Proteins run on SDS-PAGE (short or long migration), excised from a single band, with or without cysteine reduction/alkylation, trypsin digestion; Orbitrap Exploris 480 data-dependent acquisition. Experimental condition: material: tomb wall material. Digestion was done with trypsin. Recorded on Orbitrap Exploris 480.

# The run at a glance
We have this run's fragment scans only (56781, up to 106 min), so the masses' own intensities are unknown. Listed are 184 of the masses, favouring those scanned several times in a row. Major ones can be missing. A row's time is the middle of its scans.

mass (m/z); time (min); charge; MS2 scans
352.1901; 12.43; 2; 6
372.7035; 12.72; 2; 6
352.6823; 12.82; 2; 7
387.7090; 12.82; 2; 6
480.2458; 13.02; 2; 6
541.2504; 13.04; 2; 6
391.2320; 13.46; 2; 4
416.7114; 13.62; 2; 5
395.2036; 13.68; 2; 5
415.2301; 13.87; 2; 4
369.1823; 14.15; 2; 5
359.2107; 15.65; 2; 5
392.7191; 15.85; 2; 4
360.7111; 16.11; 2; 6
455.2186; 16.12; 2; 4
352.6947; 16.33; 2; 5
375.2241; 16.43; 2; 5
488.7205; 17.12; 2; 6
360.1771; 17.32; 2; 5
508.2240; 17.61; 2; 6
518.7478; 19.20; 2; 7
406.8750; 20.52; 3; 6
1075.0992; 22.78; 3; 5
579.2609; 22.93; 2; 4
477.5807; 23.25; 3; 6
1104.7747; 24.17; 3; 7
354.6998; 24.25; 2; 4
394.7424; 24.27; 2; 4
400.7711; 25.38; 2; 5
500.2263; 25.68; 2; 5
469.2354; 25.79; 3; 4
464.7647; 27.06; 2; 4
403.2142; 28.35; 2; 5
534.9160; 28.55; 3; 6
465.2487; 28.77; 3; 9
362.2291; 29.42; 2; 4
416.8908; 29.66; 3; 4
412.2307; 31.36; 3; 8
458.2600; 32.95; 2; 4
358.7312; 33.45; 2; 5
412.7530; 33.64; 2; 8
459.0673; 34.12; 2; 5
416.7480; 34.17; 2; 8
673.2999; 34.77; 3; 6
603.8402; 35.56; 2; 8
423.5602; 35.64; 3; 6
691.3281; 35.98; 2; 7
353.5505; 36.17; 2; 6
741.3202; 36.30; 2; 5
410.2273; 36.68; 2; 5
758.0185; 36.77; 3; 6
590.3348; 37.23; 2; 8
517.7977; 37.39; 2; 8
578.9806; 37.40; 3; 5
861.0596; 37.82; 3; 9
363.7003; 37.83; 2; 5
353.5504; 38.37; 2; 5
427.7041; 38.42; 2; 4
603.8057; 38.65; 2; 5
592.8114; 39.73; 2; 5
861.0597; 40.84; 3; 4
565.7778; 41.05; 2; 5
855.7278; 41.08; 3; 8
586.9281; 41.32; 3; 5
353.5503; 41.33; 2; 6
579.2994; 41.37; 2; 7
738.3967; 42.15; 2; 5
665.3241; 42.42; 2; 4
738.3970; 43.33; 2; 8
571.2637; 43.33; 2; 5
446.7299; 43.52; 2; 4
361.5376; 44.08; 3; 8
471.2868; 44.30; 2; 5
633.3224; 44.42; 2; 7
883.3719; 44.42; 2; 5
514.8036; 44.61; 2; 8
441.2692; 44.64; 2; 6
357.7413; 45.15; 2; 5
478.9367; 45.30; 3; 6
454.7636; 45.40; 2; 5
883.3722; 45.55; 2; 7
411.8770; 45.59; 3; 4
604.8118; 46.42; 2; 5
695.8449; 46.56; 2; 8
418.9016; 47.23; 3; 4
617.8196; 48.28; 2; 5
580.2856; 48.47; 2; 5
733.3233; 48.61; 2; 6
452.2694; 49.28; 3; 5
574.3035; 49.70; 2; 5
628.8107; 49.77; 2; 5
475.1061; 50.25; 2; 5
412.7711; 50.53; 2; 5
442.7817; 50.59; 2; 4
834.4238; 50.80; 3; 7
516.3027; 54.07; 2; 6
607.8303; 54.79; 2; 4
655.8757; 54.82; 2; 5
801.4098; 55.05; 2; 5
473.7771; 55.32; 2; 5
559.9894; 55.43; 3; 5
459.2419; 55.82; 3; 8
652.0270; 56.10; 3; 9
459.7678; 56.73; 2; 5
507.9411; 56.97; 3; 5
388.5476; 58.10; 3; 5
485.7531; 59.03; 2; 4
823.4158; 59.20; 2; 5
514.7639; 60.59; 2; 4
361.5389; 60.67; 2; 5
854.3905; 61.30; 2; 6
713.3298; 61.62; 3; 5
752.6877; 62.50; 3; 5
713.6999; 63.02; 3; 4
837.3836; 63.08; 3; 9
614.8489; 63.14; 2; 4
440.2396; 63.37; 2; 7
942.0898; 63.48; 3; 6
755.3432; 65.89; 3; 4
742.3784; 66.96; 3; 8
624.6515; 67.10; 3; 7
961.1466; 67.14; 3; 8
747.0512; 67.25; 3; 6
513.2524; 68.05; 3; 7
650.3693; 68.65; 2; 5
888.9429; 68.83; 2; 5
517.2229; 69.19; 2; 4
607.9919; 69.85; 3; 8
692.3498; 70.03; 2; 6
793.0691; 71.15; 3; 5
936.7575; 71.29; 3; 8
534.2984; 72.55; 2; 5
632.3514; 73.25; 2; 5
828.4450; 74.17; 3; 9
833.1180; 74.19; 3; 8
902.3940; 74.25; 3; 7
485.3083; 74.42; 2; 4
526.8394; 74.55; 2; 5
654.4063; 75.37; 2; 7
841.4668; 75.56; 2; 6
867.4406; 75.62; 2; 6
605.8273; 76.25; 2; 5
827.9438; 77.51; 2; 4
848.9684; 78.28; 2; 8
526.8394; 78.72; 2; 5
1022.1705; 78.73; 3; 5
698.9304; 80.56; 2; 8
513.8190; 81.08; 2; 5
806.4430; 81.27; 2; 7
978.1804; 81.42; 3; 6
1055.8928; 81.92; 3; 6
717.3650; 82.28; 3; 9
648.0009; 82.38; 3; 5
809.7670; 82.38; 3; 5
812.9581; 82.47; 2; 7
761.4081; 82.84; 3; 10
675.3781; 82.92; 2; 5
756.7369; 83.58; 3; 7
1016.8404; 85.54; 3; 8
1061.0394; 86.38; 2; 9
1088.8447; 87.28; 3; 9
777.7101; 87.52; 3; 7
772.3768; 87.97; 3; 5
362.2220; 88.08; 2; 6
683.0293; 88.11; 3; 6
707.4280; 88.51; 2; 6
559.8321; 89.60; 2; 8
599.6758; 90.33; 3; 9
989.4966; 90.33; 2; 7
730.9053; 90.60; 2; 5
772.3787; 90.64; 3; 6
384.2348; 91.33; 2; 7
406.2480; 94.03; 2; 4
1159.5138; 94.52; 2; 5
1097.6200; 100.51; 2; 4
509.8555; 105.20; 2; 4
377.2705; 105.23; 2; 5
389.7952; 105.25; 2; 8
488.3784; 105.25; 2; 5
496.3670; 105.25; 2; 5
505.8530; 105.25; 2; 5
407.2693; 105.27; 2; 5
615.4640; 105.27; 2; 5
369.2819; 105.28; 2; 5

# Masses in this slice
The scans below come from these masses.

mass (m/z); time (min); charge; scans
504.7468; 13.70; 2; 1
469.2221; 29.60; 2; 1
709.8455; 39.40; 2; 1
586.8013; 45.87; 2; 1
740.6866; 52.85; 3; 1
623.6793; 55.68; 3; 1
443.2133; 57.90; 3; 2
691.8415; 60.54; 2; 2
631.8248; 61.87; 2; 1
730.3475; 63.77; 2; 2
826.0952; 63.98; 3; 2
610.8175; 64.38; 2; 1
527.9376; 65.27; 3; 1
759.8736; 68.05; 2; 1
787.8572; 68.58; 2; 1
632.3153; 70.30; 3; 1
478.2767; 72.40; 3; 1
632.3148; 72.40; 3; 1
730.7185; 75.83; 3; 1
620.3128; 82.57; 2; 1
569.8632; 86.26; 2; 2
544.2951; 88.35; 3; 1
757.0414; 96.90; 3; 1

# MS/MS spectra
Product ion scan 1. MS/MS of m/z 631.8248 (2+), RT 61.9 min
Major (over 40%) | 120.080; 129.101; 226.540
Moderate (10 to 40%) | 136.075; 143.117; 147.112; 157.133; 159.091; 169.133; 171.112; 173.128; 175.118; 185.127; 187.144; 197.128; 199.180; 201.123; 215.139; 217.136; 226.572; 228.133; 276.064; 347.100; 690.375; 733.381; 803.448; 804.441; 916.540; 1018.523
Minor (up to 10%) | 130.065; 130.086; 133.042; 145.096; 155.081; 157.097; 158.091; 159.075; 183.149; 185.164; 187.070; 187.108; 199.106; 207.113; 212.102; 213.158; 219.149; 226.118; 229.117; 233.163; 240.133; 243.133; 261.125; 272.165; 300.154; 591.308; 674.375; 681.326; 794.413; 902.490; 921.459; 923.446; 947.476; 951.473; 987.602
Explained peaks:
y1 +R 175.12
y5 591.31
y6 +V 690.38
y7 +L 803.45
y8 +L 916.54
b2 +C(cam)D 276.06
b3 +A 347.10
y1-NH3 158.09
a1 133.04
Top hit: C(cam)DALLVDTISR, probability 0.50 or C(cam)DALLVDTLSR, probability 0.50
The I/L forms fit the peaks equally well.

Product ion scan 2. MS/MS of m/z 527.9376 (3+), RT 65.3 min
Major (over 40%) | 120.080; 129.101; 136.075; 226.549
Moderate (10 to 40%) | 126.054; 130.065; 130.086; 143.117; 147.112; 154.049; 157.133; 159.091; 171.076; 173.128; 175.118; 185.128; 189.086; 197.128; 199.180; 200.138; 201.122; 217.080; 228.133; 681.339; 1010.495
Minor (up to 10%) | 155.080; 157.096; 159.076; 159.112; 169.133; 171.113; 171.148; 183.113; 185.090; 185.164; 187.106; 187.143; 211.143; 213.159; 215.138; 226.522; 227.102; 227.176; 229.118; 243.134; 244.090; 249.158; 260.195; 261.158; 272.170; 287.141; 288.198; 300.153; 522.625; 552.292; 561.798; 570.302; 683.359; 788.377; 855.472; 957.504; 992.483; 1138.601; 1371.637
Explained peaks:
y1 +K 147.11
y2 +L 260.20
y4 +EY 552.29
y5 +E 681.34
y8 +TDI 1010.50
y9 +K 1138.60
y11^2 +NL 683.36
b2 +SE 217.08
b7 788.38
y1-H2O 129.10
y1-NH3 130.09
y8-H2O 992.48
a2 189.09
Imm-Y 136.08
Top hit: SENLKTDIEEYLK, probability 0.99

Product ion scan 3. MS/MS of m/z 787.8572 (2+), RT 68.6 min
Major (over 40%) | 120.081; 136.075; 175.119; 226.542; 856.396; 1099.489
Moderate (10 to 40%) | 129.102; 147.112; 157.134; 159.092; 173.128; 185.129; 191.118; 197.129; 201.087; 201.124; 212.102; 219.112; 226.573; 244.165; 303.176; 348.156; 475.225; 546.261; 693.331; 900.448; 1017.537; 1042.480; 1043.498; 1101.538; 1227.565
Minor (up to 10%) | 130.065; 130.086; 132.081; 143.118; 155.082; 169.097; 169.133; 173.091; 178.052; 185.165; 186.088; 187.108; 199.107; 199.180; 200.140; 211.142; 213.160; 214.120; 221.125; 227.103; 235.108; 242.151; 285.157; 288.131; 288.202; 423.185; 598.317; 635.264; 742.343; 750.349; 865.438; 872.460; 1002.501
Explained peaks:
y1 +R 175.12
y3 +GA 303.18
y5 +GD 475.23
y6 +A 546.26
y7 +F 693.33
y8 +Y 856.40
y9 +W 1042.48
y10 +G 1099.49
y11 +Q 1227.57
b2 +FA 219.11
b3 +E 348.16
a2 191.12
internal AE-CO 173.09
internal QG 186.09
internal AE 201.09
Imm-F 120.08
Imm-Y 136.08
Imm-W 159.09
Top hit: FAEQGWYFAGDGAR, probability 0.99

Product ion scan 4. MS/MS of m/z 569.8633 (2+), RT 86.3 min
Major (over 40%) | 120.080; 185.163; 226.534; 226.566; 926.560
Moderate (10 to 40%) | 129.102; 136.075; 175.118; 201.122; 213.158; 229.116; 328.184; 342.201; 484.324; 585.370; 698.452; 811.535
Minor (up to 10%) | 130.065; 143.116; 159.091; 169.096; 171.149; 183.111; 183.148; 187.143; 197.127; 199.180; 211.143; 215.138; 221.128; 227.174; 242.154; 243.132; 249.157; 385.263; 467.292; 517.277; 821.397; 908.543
Explained peaks:
y1 +R 175.12
y4 +PLV 484.32
y5 +T 585.37
y6 +L 698.45
y7 +L 811.54
y8 +D 926.56
b2 +VI 213.16
b3 +D 328.18
y4-NH3 467.29
y8-H2O 908.54
a2 185.16
internal PL-CO 183.15
internal LT-CO 187.14
internal LT-H2O 197.13
internal LL-CO 199.18
internal ID-CO 201.12
internal PL 211.14
internal LT 215.14
internal LL 227.17
internal ID 229.12
internal IDL 342.20
Top hit: VIDLLTPLVR, probability 0.99

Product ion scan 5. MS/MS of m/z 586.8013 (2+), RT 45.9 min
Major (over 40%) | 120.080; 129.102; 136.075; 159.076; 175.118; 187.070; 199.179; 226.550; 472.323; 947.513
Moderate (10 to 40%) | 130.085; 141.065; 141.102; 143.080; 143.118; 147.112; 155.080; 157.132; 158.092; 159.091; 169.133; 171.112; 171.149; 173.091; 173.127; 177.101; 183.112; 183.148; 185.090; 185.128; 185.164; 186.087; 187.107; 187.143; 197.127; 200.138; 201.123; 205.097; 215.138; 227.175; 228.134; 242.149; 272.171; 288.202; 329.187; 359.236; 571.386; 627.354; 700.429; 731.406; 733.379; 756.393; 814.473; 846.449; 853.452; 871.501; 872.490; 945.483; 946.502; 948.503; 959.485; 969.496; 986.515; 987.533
Explained peaks:
y1 +R 175.12
y2 +I 288.20
y3 +A 359.24
y4 +I 472.32
y5 +V 571.39
y6 +E 700.43
y7 +N 814.47
y8 +G 871.50
y9 +D 986.52
b2 +DA 187.07
y1-NH3 158.09
y9-NH3 969.50
a2 159.08
Top hit: DADGNEVIAIR, probability 0.99

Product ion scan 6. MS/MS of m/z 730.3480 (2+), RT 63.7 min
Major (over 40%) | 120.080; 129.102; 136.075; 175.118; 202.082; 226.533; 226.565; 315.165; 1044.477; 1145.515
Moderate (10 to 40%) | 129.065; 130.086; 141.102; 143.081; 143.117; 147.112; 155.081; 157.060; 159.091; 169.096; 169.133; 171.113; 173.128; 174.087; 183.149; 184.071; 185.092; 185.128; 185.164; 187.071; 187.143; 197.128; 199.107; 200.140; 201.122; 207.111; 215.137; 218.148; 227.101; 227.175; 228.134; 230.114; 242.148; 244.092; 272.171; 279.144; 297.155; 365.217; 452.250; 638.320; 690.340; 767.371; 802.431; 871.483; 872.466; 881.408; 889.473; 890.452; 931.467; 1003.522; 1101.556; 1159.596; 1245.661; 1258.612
Explained peaks:
y1 +K 147.11
y2 +A 218.15
y3 +F 365.22
y4 +S 452.25
y5 +W 638.32
y6 +E 767.37
y7 +N 881.41
y8 +Y 1044.48
y9 +T 1145.52
y10 +I 1258.61
b2 +NS 202.08
b3 +I 315.17
y1-H2O 129.10
y1-NH3 130.09
y2-H2O 200.14
y2-NH3 201.12
b2-H2O 184.07
b3-H2O 297.16
a2 174.09
internal IT-CO 187.14
internal IT-H2O 197.13
internal IT 215.14
internal NE 244.09
Imm-F 120.08
Imm-Y 136.08
Imm-W 159.09
Top hit: NSITYNEWSFAK, probability 0.99

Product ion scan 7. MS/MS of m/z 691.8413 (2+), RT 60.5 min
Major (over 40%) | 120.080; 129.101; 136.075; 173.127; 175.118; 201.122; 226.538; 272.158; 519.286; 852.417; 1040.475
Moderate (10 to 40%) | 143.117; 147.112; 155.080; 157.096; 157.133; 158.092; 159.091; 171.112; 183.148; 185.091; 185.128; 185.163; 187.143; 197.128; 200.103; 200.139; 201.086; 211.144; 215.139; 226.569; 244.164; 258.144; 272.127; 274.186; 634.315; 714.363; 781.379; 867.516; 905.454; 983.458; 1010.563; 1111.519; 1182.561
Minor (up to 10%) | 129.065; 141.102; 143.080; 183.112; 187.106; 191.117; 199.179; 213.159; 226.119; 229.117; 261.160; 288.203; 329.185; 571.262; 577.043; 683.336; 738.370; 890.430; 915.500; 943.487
Explained peaks:
y1 +R 175.12
y2 +I 288.20
y5 +GSS 519.29
y6 +D 634.32
y7 +F 781.38
y8 +A 852.42
y9 +M 983.46
y10 +G 1040.48
y11 +A 1111.52
y12 +A 1182.56
b2 +SL 201.12
b3 +A 272.16
y1-NH3 158.09
b2-H2O 183.11
a2 173.13
a3 244.16
internal AG 129.07
internal AA 143.08
internal LA-CO 157.13
internal LA 185.13
internal AAG 200.10
Imm-F 120.08
Top hit: SLAAGMAFDGSSIR, probability 0.99

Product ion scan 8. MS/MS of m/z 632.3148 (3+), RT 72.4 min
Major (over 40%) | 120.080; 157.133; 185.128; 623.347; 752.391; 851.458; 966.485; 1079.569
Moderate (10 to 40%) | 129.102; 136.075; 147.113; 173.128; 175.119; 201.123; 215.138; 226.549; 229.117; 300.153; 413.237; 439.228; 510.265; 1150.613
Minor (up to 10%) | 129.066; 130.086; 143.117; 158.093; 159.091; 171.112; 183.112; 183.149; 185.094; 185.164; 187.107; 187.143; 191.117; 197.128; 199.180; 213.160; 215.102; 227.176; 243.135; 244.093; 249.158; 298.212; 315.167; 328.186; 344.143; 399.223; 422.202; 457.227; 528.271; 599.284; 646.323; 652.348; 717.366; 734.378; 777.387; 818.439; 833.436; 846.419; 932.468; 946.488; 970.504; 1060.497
Explained peaks:
y1 +R 175.12
y5 646.32
y6 +A 717.37
y9 +DVE 1060.50
y10^2 +H 599.28
b2 +AG 129.07
b3 +D 244.09
y1-NH3 158.09
Imm-W 159.09
Top hit: AGDVLIEHDVEAGDIWR, probability 0.90
Probably mixed in: LALDVEIATYR (2+), giving b2 185.13, b3 298.21, b4 413.24, y3 439.23, y4 510.27, y5 623.35, y6 752.39, y7 851.46, y8 966.49, y9 1079.57, y10 1150.61

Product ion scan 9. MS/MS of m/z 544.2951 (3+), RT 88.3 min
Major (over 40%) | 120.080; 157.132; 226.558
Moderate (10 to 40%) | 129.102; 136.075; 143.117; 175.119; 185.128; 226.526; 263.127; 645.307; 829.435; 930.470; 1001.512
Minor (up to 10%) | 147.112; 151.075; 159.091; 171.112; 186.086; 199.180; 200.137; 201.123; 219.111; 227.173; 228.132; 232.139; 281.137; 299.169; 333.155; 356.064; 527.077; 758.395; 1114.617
Explained peaks:
y1 +R 175.12
y2 +G 232.14
y5 +FEH 645.31
y6 +L 758.40
y7 +A 829.44
y8 +T 930.47
y9 +A 1001.51
y10 +L 1114.62
b2 +AI 185.13
a2 157.13
internal AN 186.09
internal NL-CO 200.14
internal FA 219.11
internal NL 228.13
internal ANL 299.17
internal FAN 333.16
Imm-F 120.08
Top hit: AIFANLATALFEHGR, probability 0.99

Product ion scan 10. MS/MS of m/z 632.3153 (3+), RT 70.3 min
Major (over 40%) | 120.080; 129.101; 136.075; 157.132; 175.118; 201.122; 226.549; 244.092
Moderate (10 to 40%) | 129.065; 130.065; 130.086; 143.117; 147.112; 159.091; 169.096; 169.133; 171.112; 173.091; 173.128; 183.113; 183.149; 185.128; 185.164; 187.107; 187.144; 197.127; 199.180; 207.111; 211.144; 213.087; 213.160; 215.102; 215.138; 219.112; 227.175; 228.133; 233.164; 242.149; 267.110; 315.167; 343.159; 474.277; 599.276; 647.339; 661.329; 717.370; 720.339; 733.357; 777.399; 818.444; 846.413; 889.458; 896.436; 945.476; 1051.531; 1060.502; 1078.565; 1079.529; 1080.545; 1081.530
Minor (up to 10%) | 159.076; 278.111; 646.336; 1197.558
Same precursor as scan 8, but 2 min earlier. The peaks in common include scan 8's b2, b3, y1, y5, y6, y9 and y10^2.
Explained peaks:
y1 +R 175.12
y3 +IW 474.28
y5 +GD 646.34
y6 +A 717.37
y7 +E 846.41
y8 +V 945.48
y9 +D 1060.50
y10 +H 1197.56
y10^2 599.28
y12^2 +IE 720.34
b2 +AG 129.07
b3 +D 244.09
b4 +V 343.16
a4 315.17
Imm-W 159.09
Top hit: AGDVLIEHDVEAGDIWR, probability 0.99

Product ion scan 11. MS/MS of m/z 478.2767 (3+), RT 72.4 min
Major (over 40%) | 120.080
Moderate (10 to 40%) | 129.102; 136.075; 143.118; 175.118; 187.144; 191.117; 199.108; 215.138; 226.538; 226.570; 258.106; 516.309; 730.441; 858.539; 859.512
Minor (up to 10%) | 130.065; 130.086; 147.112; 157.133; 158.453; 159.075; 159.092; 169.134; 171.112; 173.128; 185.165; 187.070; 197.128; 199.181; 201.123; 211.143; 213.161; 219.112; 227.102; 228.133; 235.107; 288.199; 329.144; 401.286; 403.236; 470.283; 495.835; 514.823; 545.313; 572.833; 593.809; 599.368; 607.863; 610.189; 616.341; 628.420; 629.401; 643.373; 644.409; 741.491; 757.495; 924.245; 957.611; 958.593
Explained peaks:
y1 +R 175.12
y2 +L 288.20
y3 +I 401.29
y4 +D 516.31
y5 +K 644.41
y6 +L 757.50
y7 +T 858.54
y8 +V 957.61
y9^2 +A 514.82
y11^2 +AD 607.86
y12^2 +A 643.37
b2 +FA 219.11
a2 191.12
internal AV-CO 143.12
internal AD-CO 159.08
internal AV 171.11
internal VT-CO 173.13
internal AD 187.07
internal TL-CO 187.14
internal TL-H2O 197.13
internal VT 201.12
internal TL 215.14
internal AAD 258.11
internal AADA 329.14
Imm-F 120.08
Top hit: FAADAVTLKDILR, probability 0.99

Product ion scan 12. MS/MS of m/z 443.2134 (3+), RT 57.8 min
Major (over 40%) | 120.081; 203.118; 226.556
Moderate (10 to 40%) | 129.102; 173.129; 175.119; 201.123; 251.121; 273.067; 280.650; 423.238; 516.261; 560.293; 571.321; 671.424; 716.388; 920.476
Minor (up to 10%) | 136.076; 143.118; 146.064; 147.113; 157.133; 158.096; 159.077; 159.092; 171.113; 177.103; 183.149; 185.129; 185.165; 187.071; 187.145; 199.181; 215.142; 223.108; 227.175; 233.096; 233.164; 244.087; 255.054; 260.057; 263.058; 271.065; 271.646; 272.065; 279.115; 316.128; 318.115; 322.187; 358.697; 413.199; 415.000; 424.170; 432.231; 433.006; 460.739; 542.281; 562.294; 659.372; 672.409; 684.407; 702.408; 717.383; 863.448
Explained peaks:
y1 +R 175.12
y2 +F 322.19
y3 +T 423.24
y4 +H 560.29
y4^2 280.65
y5 +V 659.37
y6 +G 716.39
y6^2 358.70
y7 +F 863.45
y7^2 432.23
y8 +G 920.48
y8^2 460.74
b2 +FM 279.12
y3-H2O^2 203.12
y4-H2O 542.28
y4-H2O^2 271.65
y9-H2O^2 516.26
a2 251.12
internal EG-CO 159.08
internal EG 187.07
Imm-F 120.08
Top hit: FMEGFGVHTFR, probability 0.99

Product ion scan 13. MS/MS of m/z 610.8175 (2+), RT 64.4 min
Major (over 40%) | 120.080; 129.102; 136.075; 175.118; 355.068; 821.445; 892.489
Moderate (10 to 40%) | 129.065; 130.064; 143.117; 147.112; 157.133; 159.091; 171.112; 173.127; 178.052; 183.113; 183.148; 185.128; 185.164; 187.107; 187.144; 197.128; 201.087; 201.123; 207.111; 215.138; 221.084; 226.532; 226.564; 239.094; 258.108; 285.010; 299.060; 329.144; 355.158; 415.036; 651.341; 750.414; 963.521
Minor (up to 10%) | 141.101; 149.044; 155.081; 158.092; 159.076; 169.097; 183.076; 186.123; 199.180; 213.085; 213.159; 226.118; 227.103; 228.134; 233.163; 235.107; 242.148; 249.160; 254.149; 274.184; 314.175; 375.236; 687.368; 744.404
Explained peaks:
y1 +R 175.12
y3 +SL 375.24
y5 +FE 651.34
y6 +V 750.41
y7 +A 821.45
y8 +A 892.49
y9 +A 963.52
b2 +GA 129.07
b3 +E 258.11
b4 +A 329.14
y1-NH3 158.09
internal AAV 242.15
Imm-F 120.08
Top hit: GAEAAAVFESLR, probability 0.99

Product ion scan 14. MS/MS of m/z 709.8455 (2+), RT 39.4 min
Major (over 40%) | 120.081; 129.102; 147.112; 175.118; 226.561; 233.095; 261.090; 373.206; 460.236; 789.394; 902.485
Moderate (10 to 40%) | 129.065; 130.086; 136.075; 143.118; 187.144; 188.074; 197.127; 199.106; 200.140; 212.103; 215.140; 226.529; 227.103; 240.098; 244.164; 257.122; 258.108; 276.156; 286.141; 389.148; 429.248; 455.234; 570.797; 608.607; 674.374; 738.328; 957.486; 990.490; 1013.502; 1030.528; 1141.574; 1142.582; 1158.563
Explained peaks:
y1 +K 147.11
y2 +E 276.16
y3 +P 373.21
y4 +S 460.24
y6 +TL 674.37
y7 +D 789.39
y8 +L 902.49
y9 +Q 1030.53
b2 +ME 261.09
b3 +Q 389.15
y1-H2O 129.10
y1-NH3 130.09
y9-NH3 1013.50
y10-NH3 1141.57
y10-H2O^2 570.80
a2 233.10
internal TL-CO 187.14
internal TL-H2O 197.13
internal PE-CO 199.11
internal TL 215.14
internal PE 227.10
internal EQ-H2O 240.10
internal QQ 257.12
internal EQ 258.11
Top hit: MEQQLDTLSPEK, probability 0.99

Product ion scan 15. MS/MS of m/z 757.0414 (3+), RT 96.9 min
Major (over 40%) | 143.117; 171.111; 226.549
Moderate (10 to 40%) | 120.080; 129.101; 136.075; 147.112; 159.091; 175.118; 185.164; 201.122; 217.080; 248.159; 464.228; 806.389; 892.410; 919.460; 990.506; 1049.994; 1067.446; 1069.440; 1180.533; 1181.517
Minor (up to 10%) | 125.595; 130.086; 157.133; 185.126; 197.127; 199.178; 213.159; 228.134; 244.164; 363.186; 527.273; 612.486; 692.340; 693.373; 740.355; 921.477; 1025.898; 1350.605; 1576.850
Explained peaks:
y1 +K 147.11
y2 +T 248.16
y3 +D 363.19
y4 +T 464.23
y6 +DL 692.34
y7 +N 806.39
y8 +I 919.46
y9 +A 990.51
y19^2 1049.99
b2 +AV 171.11
b10 1067.45
b11 +I 1180.53
y1-H2O 129.10
y1-NH3 130.09
a2 143.12
internal AI-CO 157.13
internal AI 185.13
internal IV-CO 185.16
internal SL 201.12
internal IV 213.16
internal DT 217.08
internal IN 228.13
Top hit: AVDSLDTDVEIVAINDLTDTK and a sodium ion in place of a proton (+21.982 Da), position not fixed by the fragments, probability 0.90

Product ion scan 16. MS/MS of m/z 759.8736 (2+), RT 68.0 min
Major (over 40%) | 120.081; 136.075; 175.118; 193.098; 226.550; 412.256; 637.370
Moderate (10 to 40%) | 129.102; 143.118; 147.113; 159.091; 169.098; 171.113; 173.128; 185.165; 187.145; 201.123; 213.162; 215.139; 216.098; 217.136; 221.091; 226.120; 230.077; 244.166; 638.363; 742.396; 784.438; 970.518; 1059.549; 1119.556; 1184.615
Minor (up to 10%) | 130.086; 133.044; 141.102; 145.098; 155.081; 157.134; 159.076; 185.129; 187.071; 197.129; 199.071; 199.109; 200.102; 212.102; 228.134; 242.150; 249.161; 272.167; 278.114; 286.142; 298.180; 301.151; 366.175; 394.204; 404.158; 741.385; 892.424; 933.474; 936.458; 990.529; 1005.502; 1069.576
Explained peaks:
y1 +K 147.11
y2 +P 244.17
y4 +PA 412.26
y6 +PQ 637.37
y7 +F 784.44
y8 +W 970.52
y9 +V 1069.58
y10 +D 1184.62
b2 +GY 221.09
b3 +G 278.11
y1-H2O 129.10
y1-NH3 130.09
y3-NH3 298.18
a2 193.10
internal PA-CO 141.10
internal PA 169.10
internal PQ 226.12
internal GGD 230.08
Imm-F 120.08
Imm-Y 136.08
Imm-W 159.09
Top hit: GYGGDVWFPQPAPK, probability 0.99

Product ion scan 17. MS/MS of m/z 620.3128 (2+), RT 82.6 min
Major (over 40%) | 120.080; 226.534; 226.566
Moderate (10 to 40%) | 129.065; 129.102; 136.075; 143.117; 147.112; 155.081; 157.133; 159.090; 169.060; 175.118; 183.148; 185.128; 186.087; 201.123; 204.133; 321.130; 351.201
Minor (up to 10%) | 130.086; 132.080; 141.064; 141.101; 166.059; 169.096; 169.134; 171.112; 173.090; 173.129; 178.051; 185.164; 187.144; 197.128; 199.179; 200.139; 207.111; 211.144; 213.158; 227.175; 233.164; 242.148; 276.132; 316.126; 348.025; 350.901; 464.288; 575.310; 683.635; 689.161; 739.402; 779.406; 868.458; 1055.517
Explained peaks:
y1 +K 147.11
y2 +G 204.13
y3 +F 351.20
y4 +I 464.29
y6 +FQ 739.40
y7 +E 868.46
b2 +GQ 186.09
y1-H2O 129.10
y1-NH3 130.09
y5-NH3 575.31
b2-NH3 169.06
Imm-F 120.08
Imm-W 159.09
Top hit: GQWEFQIFGK, probability 0.99

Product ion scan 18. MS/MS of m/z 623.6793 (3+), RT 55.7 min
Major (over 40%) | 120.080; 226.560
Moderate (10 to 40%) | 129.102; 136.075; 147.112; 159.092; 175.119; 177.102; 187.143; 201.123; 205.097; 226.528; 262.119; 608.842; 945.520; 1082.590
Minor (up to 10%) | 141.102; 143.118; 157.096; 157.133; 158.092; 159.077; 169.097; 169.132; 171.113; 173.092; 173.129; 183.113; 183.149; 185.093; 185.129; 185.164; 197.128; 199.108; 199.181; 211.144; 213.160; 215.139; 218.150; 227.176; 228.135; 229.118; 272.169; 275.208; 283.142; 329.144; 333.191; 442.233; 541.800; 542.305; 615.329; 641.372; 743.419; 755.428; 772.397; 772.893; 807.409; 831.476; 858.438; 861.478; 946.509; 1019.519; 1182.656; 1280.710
Explained peaks:
y1 +K 147.11
y2 +K 275.21
y9 945.52
y10 +H 1082.59
y10^2 541.80
y12 +VV 1280.71
y17^2 861.48
b2 +FG 205.10
b3 +G 262.12
y1-H2O 129.10
y7-NH3 743.42
a2 177.10
internal AGV 228.14
internal GGVD 329.14
Imm-F 120.08
y10^2 13C 542.31
Top hit: FGGVDIVVHNAGVTLDKK, probability 0.90

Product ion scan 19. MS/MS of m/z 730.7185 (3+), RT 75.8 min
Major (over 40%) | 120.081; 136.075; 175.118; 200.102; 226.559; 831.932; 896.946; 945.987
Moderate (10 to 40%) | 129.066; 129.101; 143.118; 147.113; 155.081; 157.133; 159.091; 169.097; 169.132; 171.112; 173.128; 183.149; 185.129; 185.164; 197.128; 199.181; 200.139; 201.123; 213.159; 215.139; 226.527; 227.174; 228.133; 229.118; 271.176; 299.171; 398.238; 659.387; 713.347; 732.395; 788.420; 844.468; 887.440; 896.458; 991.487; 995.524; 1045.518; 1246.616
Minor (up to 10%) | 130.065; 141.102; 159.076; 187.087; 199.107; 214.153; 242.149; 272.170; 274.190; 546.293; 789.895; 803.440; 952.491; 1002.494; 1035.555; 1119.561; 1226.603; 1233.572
Explained peaks:
y1 +R 175.12
y2 +V 274.19
y5 +NAS 546.29
y6 +L 659.39
y14^2 831.93
y15^2 +E 896.46
y16^2 +V 945.99
y17^2 +V 995.52
b2 +AG 129.07
b3 +A 200.10
b4 +V 299.17
b5 +V 398.24
y15-H2O^2 887.44
a4 271.18
internal GAV 228.13
Imm-F 120.08
Imm-Y 136.08
Top hit: AGAVVEPYRPDLFDLNASVR at M+1, probability 0.90

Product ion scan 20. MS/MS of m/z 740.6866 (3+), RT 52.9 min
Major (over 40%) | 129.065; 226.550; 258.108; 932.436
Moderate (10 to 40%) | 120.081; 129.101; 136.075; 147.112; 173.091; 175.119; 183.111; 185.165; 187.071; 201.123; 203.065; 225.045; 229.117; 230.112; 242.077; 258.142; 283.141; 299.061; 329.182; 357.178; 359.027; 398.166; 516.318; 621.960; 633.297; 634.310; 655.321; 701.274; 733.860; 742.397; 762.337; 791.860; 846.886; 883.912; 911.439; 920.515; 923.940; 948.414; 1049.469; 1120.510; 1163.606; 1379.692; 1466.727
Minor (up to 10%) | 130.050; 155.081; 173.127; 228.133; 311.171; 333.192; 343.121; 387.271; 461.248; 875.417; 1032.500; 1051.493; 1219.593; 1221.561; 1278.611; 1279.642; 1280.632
Explained peaks:
y1 +R 175.12
y3 +VL 387.27
y4 +E 516.32
y7 +EFK 920.52
y9 +NE 1163.61
y10 +D 1278.61
y11 +T 1379.69
y12 +S 1466.73
y12^2 733.86
y15^2 +GQD 883.91
y16^2 +P 932.44
b2 +AG 129.07
b3 +E 258.11
b4 +V 357.18
y14-NH3^2 846.89
y15-NH3^2 875.42
y16-NH3^2 923.94
a3 230.11
a4 329.18
internal PGQ 283.14
internal PGQD 398.17
Imm-F 120.08
Top hit: AGEVPGQDSTDNEEFKEVLR, probability 0.99

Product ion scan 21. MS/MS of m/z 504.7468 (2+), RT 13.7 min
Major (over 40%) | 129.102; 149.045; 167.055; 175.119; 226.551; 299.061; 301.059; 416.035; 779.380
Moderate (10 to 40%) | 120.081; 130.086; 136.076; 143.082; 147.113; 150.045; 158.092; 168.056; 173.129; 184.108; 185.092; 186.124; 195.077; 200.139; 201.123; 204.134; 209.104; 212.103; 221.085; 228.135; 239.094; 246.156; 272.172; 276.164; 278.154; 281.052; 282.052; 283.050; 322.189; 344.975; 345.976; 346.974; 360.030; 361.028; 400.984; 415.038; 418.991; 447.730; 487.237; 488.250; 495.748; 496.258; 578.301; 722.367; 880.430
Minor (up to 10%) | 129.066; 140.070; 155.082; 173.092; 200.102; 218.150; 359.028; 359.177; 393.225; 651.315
Explained peaks:
y1 +R 175.12
y2 +A 246.16
y3 +F 393.23
y5 +GQ 578.30
y7 +GS 722.37
y8 +G 779.38
y9 +T 880.43
y1-NH3 158.09
b2-H2O 212.10
parent-H2O^2 495.75
Imm-F 120.08
Top hit: QTGGSGQFAR, probability 0.95

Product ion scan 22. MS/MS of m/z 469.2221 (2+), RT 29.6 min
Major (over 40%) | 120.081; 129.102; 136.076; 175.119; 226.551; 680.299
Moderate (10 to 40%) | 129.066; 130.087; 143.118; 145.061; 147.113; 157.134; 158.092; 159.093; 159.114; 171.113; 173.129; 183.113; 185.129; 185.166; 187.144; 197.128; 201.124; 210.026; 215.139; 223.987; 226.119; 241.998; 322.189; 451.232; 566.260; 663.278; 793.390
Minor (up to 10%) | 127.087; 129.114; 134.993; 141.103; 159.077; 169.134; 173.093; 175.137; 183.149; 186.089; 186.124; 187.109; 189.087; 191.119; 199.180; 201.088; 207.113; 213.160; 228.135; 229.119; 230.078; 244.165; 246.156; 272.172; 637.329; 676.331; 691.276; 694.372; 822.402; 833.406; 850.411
Explained peaks:
y1 +R 175.12
y2 +F 322.19
y3 +E 451.23
y4 +D 566.26
y5 +N 680.30
y6 +I 793.39
y7 +G 850.41
b2 +SG 145.06
y1-NH3 158.09
y5-NH3 663.28
Imm-F 120.08
Imm-R 129.11
Top hit: SGINDEFR, probability 0.99

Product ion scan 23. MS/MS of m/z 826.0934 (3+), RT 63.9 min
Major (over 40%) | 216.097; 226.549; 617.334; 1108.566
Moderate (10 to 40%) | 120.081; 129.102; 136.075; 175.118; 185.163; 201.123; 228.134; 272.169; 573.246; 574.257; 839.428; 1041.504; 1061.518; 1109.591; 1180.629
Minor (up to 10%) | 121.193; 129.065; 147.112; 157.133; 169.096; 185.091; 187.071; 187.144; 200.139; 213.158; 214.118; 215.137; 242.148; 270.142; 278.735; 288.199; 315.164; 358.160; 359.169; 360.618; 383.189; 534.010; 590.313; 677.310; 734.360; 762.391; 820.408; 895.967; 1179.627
Explained peaks:
y1 +R 175.12
y2 +P 272.17
y5 +PFT 617.33
y10 1108.57
y11 +A 1179.63
y11^2 590.31
y16^2 839.43
y17^2 +I 895.97
b2 +SQ 216.10
b3 +V 315.16
b5 +EE 573.25
b10 1041.50
parent-NH3^3 820.41
internal VEE 358.16
Imm-F 120.08
y11 13C 1180.63
Top hit: SQVEEIIGQGQQAPSGHIPFTPR, probability 0.90

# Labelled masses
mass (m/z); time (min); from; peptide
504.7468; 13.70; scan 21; QTGGSGQFAR
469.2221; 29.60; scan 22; SGINDEFR
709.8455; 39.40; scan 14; MEQQLDTLSPEK
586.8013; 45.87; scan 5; DADGNEVIAIR
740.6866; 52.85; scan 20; AGEVPGQDSTDNEEFKEVLR
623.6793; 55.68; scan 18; FGGVDIVVHNAGVTLDKK
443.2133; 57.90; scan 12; FMEGFGVHTFR
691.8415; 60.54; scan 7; SLAAGMAFDGSSIR
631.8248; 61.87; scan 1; C(cam)DALLVDTISR (I or L uncertain)
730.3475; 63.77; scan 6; NSITYNEWSFAK
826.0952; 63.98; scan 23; SQVEEIIGQGQQAPSGHIPFTPR
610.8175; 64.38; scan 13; GAEAAAVFESLR
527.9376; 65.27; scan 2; SENLKTDIEEYLK
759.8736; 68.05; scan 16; GYGGDVWFPQPAPK
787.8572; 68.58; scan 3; FAEQGWYFAGDGAR
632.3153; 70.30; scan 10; AGDVLIEHDVEAGDIWR
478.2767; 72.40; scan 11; FAADAVTLKDILR
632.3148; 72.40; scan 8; AGDVLIEHDVEAGDIWR
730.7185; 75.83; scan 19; AGAVVEPYRPDLFDLNASVR at M+1
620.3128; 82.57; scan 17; GQWEFQIFGK
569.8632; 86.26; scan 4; VIDLLTPLVR
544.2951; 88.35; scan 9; AIFANLATALFEHGR
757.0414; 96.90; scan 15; AVDSLDTDVEIVAINDLTDTK, carrying a sodium ion in place of a proton (+21.982 Da) at an undetermined site